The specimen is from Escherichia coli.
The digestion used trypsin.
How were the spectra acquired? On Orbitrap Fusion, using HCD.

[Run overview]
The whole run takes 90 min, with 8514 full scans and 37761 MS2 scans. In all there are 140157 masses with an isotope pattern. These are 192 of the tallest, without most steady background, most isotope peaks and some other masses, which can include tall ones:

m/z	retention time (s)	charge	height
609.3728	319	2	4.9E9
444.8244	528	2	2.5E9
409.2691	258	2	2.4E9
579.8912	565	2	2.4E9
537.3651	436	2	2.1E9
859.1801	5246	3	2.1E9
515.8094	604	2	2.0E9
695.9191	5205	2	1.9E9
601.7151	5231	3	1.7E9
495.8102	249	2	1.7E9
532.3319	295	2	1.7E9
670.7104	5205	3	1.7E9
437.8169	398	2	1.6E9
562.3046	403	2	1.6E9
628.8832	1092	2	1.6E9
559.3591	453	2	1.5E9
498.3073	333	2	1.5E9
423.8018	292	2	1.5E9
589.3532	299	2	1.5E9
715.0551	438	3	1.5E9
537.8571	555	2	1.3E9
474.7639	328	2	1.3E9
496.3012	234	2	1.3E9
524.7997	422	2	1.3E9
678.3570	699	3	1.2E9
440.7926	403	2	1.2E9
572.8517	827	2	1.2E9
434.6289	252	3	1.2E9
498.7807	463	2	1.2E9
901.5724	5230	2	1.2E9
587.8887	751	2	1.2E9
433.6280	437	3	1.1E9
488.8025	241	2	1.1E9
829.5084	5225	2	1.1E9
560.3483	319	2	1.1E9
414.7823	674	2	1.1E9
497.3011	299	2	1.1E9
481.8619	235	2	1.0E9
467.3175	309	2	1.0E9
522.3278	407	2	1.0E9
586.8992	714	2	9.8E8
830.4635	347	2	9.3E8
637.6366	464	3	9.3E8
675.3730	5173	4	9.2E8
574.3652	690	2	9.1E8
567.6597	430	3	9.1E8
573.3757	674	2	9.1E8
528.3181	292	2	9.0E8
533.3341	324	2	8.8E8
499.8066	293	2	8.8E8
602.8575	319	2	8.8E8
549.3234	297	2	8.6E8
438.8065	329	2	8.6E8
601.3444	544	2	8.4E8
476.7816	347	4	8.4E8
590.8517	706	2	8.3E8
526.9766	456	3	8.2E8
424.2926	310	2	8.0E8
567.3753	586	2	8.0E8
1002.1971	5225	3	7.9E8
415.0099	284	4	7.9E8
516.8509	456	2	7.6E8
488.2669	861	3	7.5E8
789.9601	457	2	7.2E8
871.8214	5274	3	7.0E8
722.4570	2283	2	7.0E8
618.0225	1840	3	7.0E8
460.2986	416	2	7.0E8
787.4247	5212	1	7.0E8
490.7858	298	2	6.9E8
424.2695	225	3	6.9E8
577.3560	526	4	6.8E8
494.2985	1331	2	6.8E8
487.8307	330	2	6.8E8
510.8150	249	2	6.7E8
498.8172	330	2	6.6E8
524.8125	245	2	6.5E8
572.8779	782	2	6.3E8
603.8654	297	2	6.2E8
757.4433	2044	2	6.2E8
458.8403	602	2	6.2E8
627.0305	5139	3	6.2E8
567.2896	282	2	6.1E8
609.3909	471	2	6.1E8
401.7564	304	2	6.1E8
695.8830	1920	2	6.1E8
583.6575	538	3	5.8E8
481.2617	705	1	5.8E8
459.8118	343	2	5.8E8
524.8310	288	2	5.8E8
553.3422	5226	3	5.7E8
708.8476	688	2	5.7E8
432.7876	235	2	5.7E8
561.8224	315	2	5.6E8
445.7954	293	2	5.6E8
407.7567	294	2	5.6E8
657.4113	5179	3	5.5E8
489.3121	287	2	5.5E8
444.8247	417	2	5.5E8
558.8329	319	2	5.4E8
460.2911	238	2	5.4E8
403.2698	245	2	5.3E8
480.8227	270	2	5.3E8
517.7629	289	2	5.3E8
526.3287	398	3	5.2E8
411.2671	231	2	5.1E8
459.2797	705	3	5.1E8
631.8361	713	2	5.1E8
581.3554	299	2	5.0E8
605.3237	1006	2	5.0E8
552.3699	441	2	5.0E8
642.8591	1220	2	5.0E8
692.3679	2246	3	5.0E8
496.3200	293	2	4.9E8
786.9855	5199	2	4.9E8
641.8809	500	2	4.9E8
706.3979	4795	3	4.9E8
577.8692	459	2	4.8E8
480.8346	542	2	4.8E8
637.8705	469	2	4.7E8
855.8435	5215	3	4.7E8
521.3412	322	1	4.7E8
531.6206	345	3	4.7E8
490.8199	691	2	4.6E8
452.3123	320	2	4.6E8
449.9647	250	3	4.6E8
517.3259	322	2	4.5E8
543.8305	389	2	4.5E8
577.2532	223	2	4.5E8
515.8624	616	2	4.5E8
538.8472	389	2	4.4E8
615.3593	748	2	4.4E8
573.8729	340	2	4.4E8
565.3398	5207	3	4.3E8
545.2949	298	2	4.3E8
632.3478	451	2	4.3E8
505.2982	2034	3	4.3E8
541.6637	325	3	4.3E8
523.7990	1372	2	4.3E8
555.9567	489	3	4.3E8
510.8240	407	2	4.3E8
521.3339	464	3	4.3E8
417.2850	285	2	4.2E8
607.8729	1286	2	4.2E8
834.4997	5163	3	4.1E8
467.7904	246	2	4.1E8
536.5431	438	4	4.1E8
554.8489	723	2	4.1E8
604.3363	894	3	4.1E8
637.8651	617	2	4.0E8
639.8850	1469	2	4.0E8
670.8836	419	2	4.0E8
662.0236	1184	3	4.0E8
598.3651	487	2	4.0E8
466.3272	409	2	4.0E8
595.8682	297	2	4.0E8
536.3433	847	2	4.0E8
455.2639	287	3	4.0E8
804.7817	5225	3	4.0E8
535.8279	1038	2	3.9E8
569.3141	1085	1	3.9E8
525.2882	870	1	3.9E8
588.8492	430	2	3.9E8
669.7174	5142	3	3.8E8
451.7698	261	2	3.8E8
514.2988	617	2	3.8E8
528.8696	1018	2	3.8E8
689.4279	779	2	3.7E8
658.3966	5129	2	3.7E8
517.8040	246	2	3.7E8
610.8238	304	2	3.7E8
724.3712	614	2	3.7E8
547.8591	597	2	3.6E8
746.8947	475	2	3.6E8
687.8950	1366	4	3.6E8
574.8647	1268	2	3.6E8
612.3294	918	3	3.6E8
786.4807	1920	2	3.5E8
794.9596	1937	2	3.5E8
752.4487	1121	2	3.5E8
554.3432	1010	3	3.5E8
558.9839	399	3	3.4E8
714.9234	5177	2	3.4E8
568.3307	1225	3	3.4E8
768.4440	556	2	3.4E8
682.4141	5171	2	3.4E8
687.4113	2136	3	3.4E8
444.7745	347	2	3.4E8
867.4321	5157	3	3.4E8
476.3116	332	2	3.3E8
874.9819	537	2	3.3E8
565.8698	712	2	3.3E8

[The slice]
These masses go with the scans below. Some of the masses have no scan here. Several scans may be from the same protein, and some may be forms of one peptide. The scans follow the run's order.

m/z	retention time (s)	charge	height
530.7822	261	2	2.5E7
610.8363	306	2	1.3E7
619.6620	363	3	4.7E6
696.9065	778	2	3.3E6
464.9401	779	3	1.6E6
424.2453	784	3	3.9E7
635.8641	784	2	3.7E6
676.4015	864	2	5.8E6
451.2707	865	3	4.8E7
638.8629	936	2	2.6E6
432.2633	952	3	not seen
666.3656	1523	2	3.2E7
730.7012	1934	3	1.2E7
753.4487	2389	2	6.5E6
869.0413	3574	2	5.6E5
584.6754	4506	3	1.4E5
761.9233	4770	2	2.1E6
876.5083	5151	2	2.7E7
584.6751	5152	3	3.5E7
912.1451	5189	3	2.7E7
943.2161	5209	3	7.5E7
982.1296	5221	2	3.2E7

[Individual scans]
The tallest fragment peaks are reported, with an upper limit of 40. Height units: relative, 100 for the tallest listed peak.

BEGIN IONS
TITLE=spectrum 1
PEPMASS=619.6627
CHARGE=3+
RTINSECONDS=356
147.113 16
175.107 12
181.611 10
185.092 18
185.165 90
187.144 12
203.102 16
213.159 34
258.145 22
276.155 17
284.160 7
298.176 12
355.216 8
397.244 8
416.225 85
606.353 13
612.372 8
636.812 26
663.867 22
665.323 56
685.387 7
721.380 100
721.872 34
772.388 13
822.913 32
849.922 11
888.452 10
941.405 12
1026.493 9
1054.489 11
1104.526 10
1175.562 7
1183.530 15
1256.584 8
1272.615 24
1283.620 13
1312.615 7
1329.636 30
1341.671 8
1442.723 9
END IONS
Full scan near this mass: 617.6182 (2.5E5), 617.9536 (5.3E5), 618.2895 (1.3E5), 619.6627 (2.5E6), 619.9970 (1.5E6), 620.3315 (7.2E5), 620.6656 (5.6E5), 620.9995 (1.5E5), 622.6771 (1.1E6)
Sequences that fit:
- (+229.16)-SGVRPLVASDDDPSGR [about even]
Explained peaks: 258.145 int(VAS), 355.216 b5-NH3(2+), 416.225 y4, 606.353 b10(2+), 612.372 b4-NH3, 663.867 b11(2+), 721.380 b12(2+)

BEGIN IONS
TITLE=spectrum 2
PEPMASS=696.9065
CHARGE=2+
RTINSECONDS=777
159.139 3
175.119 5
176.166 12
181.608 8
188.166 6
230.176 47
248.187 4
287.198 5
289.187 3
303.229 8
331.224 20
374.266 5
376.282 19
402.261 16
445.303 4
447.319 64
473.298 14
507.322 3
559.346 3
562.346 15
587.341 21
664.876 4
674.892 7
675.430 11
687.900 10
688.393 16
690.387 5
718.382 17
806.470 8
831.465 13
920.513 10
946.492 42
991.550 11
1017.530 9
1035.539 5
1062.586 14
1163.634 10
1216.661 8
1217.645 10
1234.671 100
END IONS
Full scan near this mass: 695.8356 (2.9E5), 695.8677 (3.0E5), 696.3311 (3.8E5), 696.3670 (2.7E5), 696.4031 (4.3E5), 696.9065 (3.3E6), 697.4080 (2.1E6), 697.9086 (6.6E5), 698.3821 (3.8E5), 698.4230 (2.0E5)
Sequences that fit:
- (+229.16)-TAANMLDAK(+229.16) [almost certain]
Explained peaks: 303.229 a1, 331.224 b1, 374.266 a2, 376.282 y1, 402.261 b2, 445.303 a3, 447.319 y2, 473.298 b3, 559.346 a4, 562.346 y3, 587.341 b4, 675.430 y4, 687.900 prec-H2O(2+), 688.393 prec-NH3(2+), 690.387 a5, 718.382 b5, 806.470 y5, 831.465 b6, 920.513 y6, 946.492 b7, 991.550 y7, 1017.530 b8, 1062.586 y8

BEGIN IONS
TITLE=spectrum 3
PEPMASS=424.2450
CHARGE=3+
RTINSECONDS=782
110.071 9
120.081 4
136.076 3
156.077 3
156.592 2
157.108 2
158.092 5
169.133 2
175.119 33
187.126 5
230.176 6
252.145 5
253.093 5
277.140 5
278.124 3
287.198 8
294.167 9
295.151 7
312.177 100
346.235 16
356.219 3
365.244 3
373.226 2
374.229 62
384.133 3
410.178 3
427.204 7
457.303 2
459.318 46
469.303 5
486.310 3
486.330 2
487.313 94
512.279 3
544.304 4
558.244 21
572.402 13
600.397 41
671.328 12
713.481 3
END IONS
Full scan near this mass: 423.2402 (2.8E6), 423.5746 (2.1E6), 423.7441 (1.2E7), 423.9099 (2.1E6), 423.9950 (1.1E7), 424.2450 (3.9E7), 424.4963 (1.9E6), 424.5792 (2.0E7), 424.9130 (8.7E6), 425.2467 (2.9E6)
Sequences that fit:
- (+229.16)-GSLLIMDHR [almost certain]
Explained peaks: 110.071 imm(H), 156.592 y2(2+), 157.108 y1-H2O, 158.092 y1-NH3, 175.119 y1, 253.093 int(DH), 294.167 y2-H2O, 295.151 y2-NH3, 312.177 y2, 384.133 int(MDH), 410.178 y3-NH3, 427.204 y3, 558.244 y4, 600.397 b4, 671.328 y5, 713.481 b5

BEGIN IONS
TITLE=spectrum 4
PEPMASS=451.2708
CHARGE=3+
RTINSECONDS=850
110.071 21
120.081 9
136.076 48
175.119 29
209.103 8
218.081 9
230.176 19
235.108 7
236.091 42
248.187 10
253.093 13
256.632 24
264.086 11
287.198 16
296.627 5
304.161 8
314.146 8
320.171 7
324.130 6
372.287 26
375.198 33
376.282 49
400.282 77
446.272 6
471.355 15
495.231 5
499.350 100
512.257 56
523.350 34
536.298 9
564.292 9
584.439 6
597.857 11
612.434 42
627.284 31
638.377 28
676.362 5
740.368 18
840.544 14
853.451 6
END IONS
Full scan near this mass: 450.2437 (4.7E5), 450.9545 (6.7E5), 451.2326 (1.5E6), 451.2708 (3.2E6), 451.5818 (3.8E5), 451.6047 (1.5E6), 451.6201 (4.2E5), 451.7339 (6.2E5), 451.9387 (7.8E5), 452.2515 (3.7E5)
Sequences that fit:
- (+229.16)-GIVLLDHAER [almost certain]
Explained peaks: 110.071 imm(H), 175.119 y1, 209.103 int(HA), 253.093 int(DH), 256.632 y4(2+), 304.161 y2, 314.146 y5(2+), 324.130 int(DHA), 375.198 y3, 495.231 y4-NH3, 512.257 y4, 612.434 b4, 627.284 y5, 740.368 y6, 840.544 b6, 853.451 y7

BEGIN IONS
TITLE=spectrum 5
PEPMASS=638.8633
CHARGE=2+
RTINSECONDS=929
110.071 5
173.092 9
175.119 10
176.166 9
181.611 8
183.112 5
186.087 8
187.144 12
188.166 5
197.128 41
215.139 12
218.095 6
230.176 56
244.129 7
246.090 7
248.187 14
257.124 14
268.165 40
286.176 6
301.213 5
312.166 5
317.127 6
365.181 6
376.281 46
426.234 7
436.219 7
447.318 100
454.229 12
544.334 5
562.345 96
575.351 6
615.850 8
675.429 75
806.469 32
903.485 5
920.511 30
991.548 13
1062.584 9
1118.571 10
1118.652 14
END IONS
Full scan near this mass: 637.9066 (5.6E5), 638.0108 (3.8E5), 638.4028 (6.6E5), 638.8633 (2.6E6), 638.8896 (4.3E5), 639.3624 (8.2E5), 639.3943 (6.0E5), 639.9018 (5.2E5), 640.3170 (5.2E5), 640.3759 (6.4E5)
Against scan 2, the neutral mass is about 116.09 Da lighter. Shared peaks include that scan's y1, y2, y3, y4, y5, y6, y7 and y8. Shifted by that mass: scan 2's b1 to 215.139 (b2 here), b2 to 286.176 (b3 here).
Sequences that fit:
- LTAANMLDAK(+229.16) [almost certain]
Explained peaks: 173.092 int(TA), 186.087 int(AN), 187.144 a2, 197.128 b2-H2O, 215.139 b2, 218.095 int(NM-CO), 244.129 int(TAA), 246.090 int(NM), 257.124 int(AAN), 268.165 b3-H2O, 286.176 b3, 317.127 int(ANM), 376.281 y1, 447.318 y2, 454.229 b5-NH3, 544.334 y3-H2O, 562.345 y3, 675.429 y4, 806.469 y5, 903.485 y6-NH3, 920.511 y6, 991.548 y7, 1062.584 y8

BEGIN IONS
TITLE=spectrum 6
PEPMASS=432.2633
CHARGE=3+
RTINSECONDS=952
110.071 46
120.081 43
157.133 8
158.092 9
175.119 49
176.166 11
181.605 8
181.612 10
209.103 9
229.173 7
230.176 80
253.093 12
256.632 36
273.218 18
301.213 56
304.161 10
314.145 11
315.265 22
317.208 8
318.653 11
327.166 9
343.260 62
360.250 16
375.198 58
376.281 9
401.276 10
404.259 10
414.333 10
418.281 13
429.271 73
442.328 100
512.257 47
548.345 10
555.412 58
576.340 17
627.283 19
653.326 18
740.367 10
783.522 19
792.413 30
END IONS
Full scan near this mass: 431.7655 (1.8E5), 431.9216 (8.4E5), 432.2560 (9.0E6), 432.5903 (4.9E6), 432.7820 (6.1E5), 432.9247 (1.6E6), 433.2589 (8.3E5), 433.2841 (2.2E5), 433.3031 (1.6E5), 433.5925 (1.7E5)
Compared with scan 4, the neutral mass is about 57.02 Da lighter. The peaks in common include that scan's y1, y2, y3, y4, y4(2+), y5, y5(2+) and y6. Moved by the same mass: scan 4's b6 to 783.522 (b5 here).
Sequences that fit:
- (+229.16)-IVLLDHAER [almost certain]
Explained peaks: 110.071 imm(H), 158.092 y1-NH3, 175.119 y1, 209.103 int(HA), 253.093 int(DH), 256.632 y4(2+), 304.161 y2, 314.145 y5(2+), 375.198 y3, 512.257 y4, 627.283 y5, 740.367 y6, 783.522 b5

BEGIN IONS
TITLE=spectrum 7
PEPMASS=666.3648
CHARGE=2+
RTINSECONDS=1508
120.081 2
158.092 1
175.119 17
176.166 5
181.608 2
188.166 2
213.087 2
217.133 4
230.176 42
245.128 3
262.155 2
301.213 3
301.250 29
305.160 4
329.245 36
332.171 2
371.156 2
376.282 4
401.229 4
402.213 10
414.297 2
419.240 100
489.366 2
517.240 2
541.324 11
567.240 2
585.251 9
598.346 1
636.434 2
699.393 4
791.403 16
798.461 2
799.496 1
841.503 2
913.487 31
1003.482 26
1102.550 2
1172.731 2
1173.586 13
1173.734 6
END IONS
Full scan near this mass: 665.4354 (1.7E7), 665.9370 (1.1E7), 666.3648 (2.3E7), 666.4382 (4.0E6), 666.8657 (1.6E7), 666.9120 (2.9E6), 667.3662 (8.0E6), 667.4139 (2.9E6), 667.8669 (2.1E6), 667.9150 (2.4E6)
Sequences that fit:
- (+229.16)-VPDGTVDPFR [almost certain]
Explained peaks: 120.081 imm(F), 158.092 y1-NH3, 175.119 y1, 213.087 int(PD), 217.133 int(PF-CO), 245.128 int(PF), 301.250 a1, 305.160 y2-NH3, 329.245 b1, 371.156 int(PDGT), 401.229 y3-H2O, 402.213 y3-NH3, 419.240 y3, 517.240 y4-NH3, 541.324 b3, 585.251 int(PDGTVD), 598.346 b4, 699.393 b5, 791.403 y7, 798.461 b6, 913.487 b7, 1003.482 y9

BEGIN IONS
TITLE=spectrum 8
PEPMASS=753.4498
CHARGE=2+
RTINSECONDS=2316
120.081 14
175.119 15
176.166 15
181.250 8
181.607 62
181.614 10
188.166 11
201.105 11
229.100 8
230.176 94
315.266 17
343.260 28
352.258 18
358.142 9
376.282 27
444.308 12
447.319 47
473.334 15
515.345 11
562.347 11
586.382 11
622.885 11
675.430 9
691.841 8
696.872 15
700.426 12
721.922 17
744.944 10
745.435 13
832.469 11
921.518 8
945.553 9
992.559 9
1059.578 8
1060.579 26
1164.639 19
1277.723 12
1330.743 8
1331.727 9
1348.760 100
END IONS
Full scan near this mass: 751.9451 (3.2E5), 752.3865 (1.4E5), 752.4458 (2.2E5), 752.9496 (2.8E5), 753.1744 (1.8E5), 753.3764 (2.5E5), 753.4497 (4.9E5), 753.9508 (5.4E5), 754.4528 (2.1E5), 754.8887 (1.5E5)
Compared with scan 5, this peptide measures about 229.17 Da heavier. Shared peaks include scan 5's y1, y2, y3 and y4. Shifted by that mass: that scan's b2 to 444.308, b3 to 515.345.
Sequences that fit:
- (+229.16)-LTAANMLDAK(+229.16) [almost certain]
Explained peaks: 315.266 a1, 343.260 b1, 376.282 y1, 444.308 b2, 447.319 y2, 515.345 b3, 562.347 y3, 586.382 b4, 675.430 y4, 700.426 b5, 744.944 prec-NH3(2+), 1059.578 b8

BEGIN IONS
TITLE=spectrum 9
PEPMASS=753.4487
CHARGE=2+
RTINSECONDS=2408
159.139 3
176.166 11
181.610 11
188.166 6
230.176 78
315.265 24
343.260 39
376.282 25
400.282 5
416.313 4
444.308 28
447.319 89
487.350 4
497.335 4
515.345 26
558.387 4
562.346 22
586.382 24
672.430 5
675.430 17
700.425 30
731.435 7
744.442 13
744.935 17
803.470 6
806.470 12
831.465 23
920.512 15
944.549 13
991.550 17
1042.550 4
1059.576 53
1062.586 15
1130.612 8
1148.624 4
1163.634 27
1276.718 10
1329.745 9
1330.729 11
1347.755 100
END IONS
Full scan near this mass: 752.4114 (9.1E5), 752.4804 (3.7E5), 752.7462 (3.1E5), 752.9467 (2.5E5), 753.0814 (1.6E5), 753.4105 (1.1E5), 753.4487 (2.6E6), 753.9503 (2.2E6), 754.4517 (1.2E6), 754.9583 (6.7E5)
Same precursor as scan 8, but 2 min later. Recurring here: scan 8's b3, b4, b5, b8, y1, y2, y3 and y4.
Sequences that fit:
- (+229.16)-LTAANMLDAK(+229.16) [almost certain]
Explained peaks: 315.265 a1, 343.260 b1, 376.282 y1, 416.313 a2, 444.308 b2, 447.319 y2, 487.350 a3, 497.335 b3-H2O, 515.345 b3, 558.387 a4, 562.346 y3, 586.382 b4, 672.430 a5, 675.430 y4, 700.425 b5, 744.442 prec-H2O(2+), 744.935 prec-NH3(2+), 803.470 a6, 806.470 y5, 831.465 b6, 920.512 y6, 944.549 b7, 991.550 y7, 1042.550 b8-NH3, 1059.576 b8, 1062.586 y8, 1130.612 b9, 1163.634 y9

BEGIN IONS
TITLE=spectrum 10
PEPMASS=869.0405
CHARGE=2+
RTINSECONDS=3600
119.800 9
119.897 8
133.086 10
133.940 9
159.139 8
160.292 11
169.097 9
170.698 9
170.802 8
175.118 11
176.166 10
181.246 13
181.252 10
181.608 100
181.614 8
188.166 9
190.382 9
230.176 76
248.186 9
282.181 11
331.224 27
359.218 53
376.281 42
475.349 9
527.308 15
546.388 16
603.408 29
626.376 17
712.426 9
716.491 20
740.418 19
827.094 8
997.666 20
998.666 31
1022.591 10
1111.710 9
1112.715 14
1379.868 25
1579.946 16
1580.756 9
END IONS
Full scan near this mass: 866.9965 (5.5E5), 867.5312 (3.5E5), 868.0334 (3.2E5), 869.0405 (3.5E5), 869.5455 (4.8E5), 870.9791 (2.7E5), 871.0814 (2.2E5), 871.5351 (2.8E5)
Sequences that fit:
- (+229.16)-EPAVNPALIGAVK(+229.16) [almost certain]
Explained peaks: 331.224 a1, 359.218 b1, 376.281 y1, 475.349 y2, 527.308 b3, 546.388 y3, 603.408 y4, 626.376 b4, 712.426 a5, 716.491 y5, 740.418 b5, 997.666 y8, 1111.710 y9

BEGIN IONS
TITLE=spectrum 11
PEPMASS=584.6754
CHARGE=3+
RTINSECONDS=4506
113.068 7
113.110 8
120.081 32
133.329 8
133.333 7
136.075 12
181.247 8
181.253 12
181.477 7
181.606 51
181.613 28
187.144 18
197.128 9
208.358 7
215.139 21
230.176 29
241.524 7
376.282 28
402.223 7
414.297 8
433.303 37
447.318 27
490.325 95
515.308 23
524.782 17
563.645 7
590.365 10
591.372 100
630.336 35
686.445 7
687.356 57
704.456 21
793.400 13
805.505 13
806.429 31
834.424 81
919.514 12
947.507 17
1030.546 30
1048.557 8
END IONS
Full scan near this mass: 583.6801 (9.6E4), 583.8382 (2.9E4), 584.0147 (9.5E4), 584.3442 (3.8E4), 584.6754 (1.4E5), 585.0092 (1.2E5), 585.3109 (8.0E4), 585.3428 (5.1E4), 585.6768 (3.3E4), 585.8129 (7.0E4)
Sequences that fit:
- (+229.16)-DGLDGFITITGGK(+229.16) [almost certain]
Explained peaks: 120.081 imm(F), 197.128 int(IT-H2O), 215.139 int(IT), 376.282 y1, 402.223 b2, 433.303 y2, 490.325 y3, 515.308 b3, 591.372 y4, 630.336 b4, 686.445 y5-H2O, 687.356 b5, 704.456 y5, 805.505 y6, 806.429 a6, 834.424 b6, 919.514 a7, 947.507 b7, 1030.546 b8-H2O, 1048.557 b8

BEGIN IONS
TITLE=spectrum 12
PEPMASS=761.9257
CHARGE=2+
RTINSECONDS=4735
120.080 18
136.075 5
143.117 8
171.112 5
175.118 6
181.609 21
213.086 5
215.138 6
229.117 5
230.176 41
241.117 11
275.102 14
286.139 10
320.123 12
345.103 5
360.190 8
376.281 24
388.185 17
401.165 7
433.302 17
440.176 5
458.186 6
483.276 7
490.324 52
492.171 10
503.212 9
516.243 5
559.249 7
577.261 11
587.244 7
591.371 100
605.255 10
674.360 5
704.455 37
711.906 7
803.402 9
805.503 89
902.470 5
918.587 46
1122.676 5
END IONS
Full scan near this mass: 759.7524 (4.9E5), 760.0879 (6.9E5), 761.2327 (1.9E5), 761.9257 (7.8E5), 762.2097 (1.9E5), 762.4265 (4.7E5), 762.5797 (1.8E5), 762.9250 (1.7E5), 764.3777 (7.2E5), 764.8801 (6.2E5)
Relative to scan 11, this peptide measures about 229.17 Da lighter. Shared peaks include that scan's y1, y2, y3, y4, y5 and y6. Moved by the same mass: scan 11's b3 to 286.139, b4 to 401.165, b5 to 458.186, b6 to 605.255.
Sequences that fit:
- DGLDGFITITGGK(+229.16) [almost certain]
Explained peaks: 120.080 imm(F), 143.117 int(GL-CO), 171.112 int(GL), 215.138 int(IT), 229.117 int(LD), 286.139 b3, 320.123 int(DGF), 376.281 y1, 401.165 b4, 433.302 y2, 440.176 b5-H2O, 458.186 b5, 490.324 y3, 577.261 a6, 587.244 b6-H2O, 591.371 y4, 605.255 b6, 704.455 y5, 805.503 y6, 918.587 y7, 1122.676 y9

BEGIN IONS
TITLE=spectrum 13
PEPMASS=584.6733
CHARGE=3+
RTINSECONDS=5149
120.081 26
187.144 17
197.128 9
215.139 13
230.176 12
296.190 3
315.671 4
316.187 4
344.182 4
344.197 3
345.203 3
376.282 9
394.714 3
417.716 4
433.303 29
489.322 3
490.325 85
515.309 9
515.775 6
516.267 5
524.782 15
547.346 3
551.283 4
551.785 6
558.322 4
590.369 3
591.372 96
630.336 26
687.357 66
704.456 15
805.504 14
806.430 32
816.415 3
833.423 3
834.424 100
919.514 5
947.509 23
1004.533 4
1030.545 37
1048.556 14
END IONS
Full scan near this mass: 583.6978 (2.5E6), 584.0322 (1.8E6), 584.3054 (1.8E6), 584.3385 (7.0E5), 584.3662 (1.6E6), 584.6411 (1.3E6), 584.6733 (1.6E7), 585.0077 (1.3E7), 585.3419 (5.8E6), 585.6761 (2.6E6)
The same precursor as scan 11, but 11 min later. The peaks in common include that scan's b7, b8, y1, y2, y3, y4, y5 and y6.
Sequences that fit:
- (+229.16)-DGLDGFITITGGK(+229.16) [almost certain]
Explained peaks: 120.081 imm(F), 187.144 int(IT-CO), 197.128 int(IT-H2O), 215.139 int(IT), 296.190 y4(2+), 345.203 b1, 376.282 y1, 433.303 y2, 490.325 y3, 515.309 b3, 591.372 y4, 630.336 b4, 687.357 b5, 704.456 y5, 805.504 y6, 806.430 a6, 816.415 b6-H2O, 834.424 b6, 919.514 a7, 947.509 b7, 1030.545 b8-H2O, 1048.556 b8

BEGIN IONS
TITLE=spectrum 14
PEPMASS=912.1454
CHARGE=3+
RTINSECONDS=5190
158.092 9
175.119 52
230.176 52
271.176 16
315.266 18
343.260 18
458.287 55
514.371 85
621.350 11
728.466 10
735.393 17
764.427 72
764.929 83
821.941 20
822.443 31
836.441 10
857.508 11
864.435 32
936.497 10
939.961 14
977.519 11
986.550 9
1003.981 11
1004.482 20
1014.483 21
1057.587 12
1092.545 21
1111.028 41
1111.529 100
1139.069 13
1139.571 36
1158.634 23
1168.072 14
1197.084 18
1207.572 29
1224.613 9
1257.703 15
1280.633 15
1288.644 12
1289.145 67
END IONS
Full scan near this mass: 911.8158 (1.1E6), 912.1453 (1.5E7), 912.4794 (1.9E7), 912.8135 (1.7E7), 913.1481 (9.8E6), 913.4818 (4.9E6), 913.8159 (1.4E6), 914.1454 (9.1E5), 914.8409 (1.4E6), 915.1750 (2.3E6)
Sequences that fit:
- (+229.16)-IDYNEIDDNRVTAEEVDILLR [almost certain]
Explained peaks: 158.092 y1-NH3, 175.119 y1, 271.176 y2-NH3, 514.371 y4, 621.350 b3, 728.466 y6, 735.393 b4, 764.427 y13(2+), 764.929 y13(2+) 13C, 821.941 y14(2+), 822.443 y14(2+) 13C, 836.441 a5, 857.508 y7, 864.435 b5, 977.519 b6, 986.550 y8, 1003.981 b15(2+), 1004.482 b15(2+) 13C, 1057.587 y9, 1092.545 b7, 1111.028 b17(2+), 1111.529 b17(2+) 13C, 1139.069 y19(2+), 1158.634 y10, 1207.572 b8, 1257.703 y11

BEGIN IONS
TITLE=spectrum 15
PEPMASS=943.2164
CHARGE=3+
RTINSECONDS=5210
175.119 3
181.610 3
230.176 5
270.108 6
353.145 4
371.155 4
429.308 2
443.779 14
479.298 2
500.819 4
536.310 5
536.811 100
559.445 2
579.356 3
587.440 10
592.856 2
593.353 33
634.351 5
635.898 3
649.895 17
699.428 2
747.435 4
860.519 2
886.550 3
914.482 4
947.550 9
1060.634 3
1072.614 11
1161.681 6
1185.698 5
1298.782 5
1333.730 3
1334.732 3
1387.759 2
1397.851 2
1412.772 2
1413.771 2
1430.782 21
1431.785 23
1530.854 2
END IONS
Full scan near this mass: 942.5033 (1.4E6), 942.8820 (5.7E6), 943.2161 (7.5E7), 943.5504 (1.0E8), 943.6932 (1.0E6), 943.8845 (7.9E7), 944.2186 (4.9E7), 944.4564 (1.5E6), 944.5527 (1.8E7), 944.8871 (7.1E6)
Sequences that fit:
- (+229.16)-K(+229.16)PSDADILVPGDTISLIGTTSLR [almost certain]
Explained peaks: 175.119 y1, 270.108 int(PGD), 443.779 b4(2+), 479.298 b5(2+), 536.811 b6(2+), 559.445 a1, 587.440 b1, 593.353 b7(2+), 634.351 y6, 649.895 b8(2+), 699.428 b9(2+), 747.435 y7, 860.519 y8, 886.550 b4, 947.550 y9, 1060.634 y10, 1072.614 b6, 1161.681 y11, 1185.698 b7, 1298.782 b8, 1333.730 y13, 1334.732 y13 13C, 1397.851 b9, 1412.772 y14-H2O, 1413.771 y14-NH3, 1430.782 y14, 1431.785 y14 13C

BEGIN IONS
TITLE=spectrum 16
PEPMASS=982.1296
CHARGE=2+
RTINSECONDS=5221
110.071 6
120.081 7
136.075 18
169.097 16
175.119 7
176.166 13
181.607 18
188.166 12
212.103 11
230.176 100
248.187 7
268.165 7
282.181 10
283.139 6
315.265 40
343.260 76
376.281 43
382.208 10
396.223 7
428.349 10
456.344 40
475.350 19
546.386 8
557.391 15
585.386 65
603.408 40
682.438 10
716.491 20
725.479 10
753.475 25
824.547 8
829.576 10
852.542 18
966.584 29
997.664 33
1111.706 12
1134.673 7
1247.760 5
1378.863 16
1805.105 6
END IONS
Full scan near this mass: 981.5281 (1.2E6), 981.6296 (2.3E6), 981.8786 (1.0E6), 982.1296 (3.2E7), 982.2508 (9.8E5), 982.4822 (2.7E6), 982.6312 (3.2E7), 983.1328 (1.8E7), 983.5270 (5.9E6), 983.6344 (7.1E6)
Compared with scan 10, this peptide measures about 226.18 Da heavier. Shared peaks include that scan's y1, y2, y3, y4, y5, y8 and y9. Moved by the same mass: scan 10's b1 to 585.386 (b3 here), b3 to 753.475 (b5 here), b4 to 852.542 (b6 here), b5 to 966.584 (b7 here).
Sequences that fit:
- (+229.16)-IIEPAVNPALIGAVK(+229.16) [almost certain]
Explained peaks: 169.097 int(PA), 212.103 int(NP), 268.165 int(PAV), 282.181 int(PAL), 283.139 int(NPA), 315.265 a1, 343.260 b1, 376.281 y1, 382.208 int(PAVN), 396.223 int(NPAL), 428.349 a2, 456.344 b2, 475.350 y2, 546.386 y3, 557.391 a3, 585.386 b3, 603.408 y4, 682.438 b4, 716.491 y5, 725.479 a5, 753.475 b5, 824.547 a6, 829.576 y6, 852.542 b6, 966.584 b7, 997.664 y8, 1111.706 y9, 1134.673 b9, 1247.760 b10, 1378.863 y12

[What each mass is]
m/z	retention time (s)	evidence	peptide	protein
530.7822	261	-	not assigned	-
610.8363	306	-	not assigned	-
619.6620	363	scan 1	(+229.16)-SGVRPLVASDDDPSGR (only a guess)	glpA, if the peptide is right
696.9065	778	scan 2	(+229.16)-TAANMLDAK(+229.16)	glpA
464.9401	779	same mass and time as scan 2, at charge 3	(+229.16)-TAANMLDAK(+229.16)	glpA
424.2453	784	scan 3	(+229.16)-GSLLIMDHR	glpA
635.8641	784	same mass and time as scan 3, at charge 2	(+229.16)-GSLLIMDHR	glpA
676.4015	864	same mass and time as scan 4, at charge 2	(+229.16)-GIVLLDHAER	glpA
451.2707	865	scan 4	(+229.16)-GIVLLDHAER	glpA
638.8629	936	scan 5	LTAANMLDAK(+229.16)	glpA
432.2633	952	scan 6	(+229.16)-IVLLDHAER	glpA
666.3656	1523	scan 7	(+229.16)-VPDGTVDPFR	glpA
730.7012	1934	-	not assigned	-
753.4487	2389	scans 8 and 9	(+229.16)-LTAANMLDAK(+229.16)	glpA
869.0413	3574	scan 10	(+229.16)-EPAVNPALIGAVK(+229.16)	glpA
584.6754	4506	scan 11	(+229.16)-DGLDGFITITGGK(+229.16)	glpA
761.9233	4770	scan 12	DGLDGFITITGGK(+229.16)	glpA
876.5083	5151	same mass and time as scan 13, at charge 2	(+229.16)-DGLDGFITITGGK(+229.16)	glpA
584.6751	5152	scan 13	(+229.16)-DGLDGFITITGGK(+229.16)	glpA
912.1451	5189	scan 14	(+229.16)-IDYNEIDDNRVTAEEVDILLR	glpA
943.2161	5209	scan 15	(+229.16)-K(+229.16)PSDADILVPGDTISLIGTTSLR	glpA
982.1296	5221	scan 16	(+229.16)-IIEPAVNPALIGAVK(+229.16)	glpA

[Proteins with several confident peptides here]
- Scans 2, 3, 4, 5, 6, 7, 8, 9, 10, 11, 12, 13, 14, 15 and 16: 11 peptides of Anaerobic glycerol-3-phosphate dehydrogenase subunit A (glpA, P0A9C1). These scans cover residues 128-162, 231-239, 250-293 and 332-354 of its 542 residues. Scan 1 may belong here too.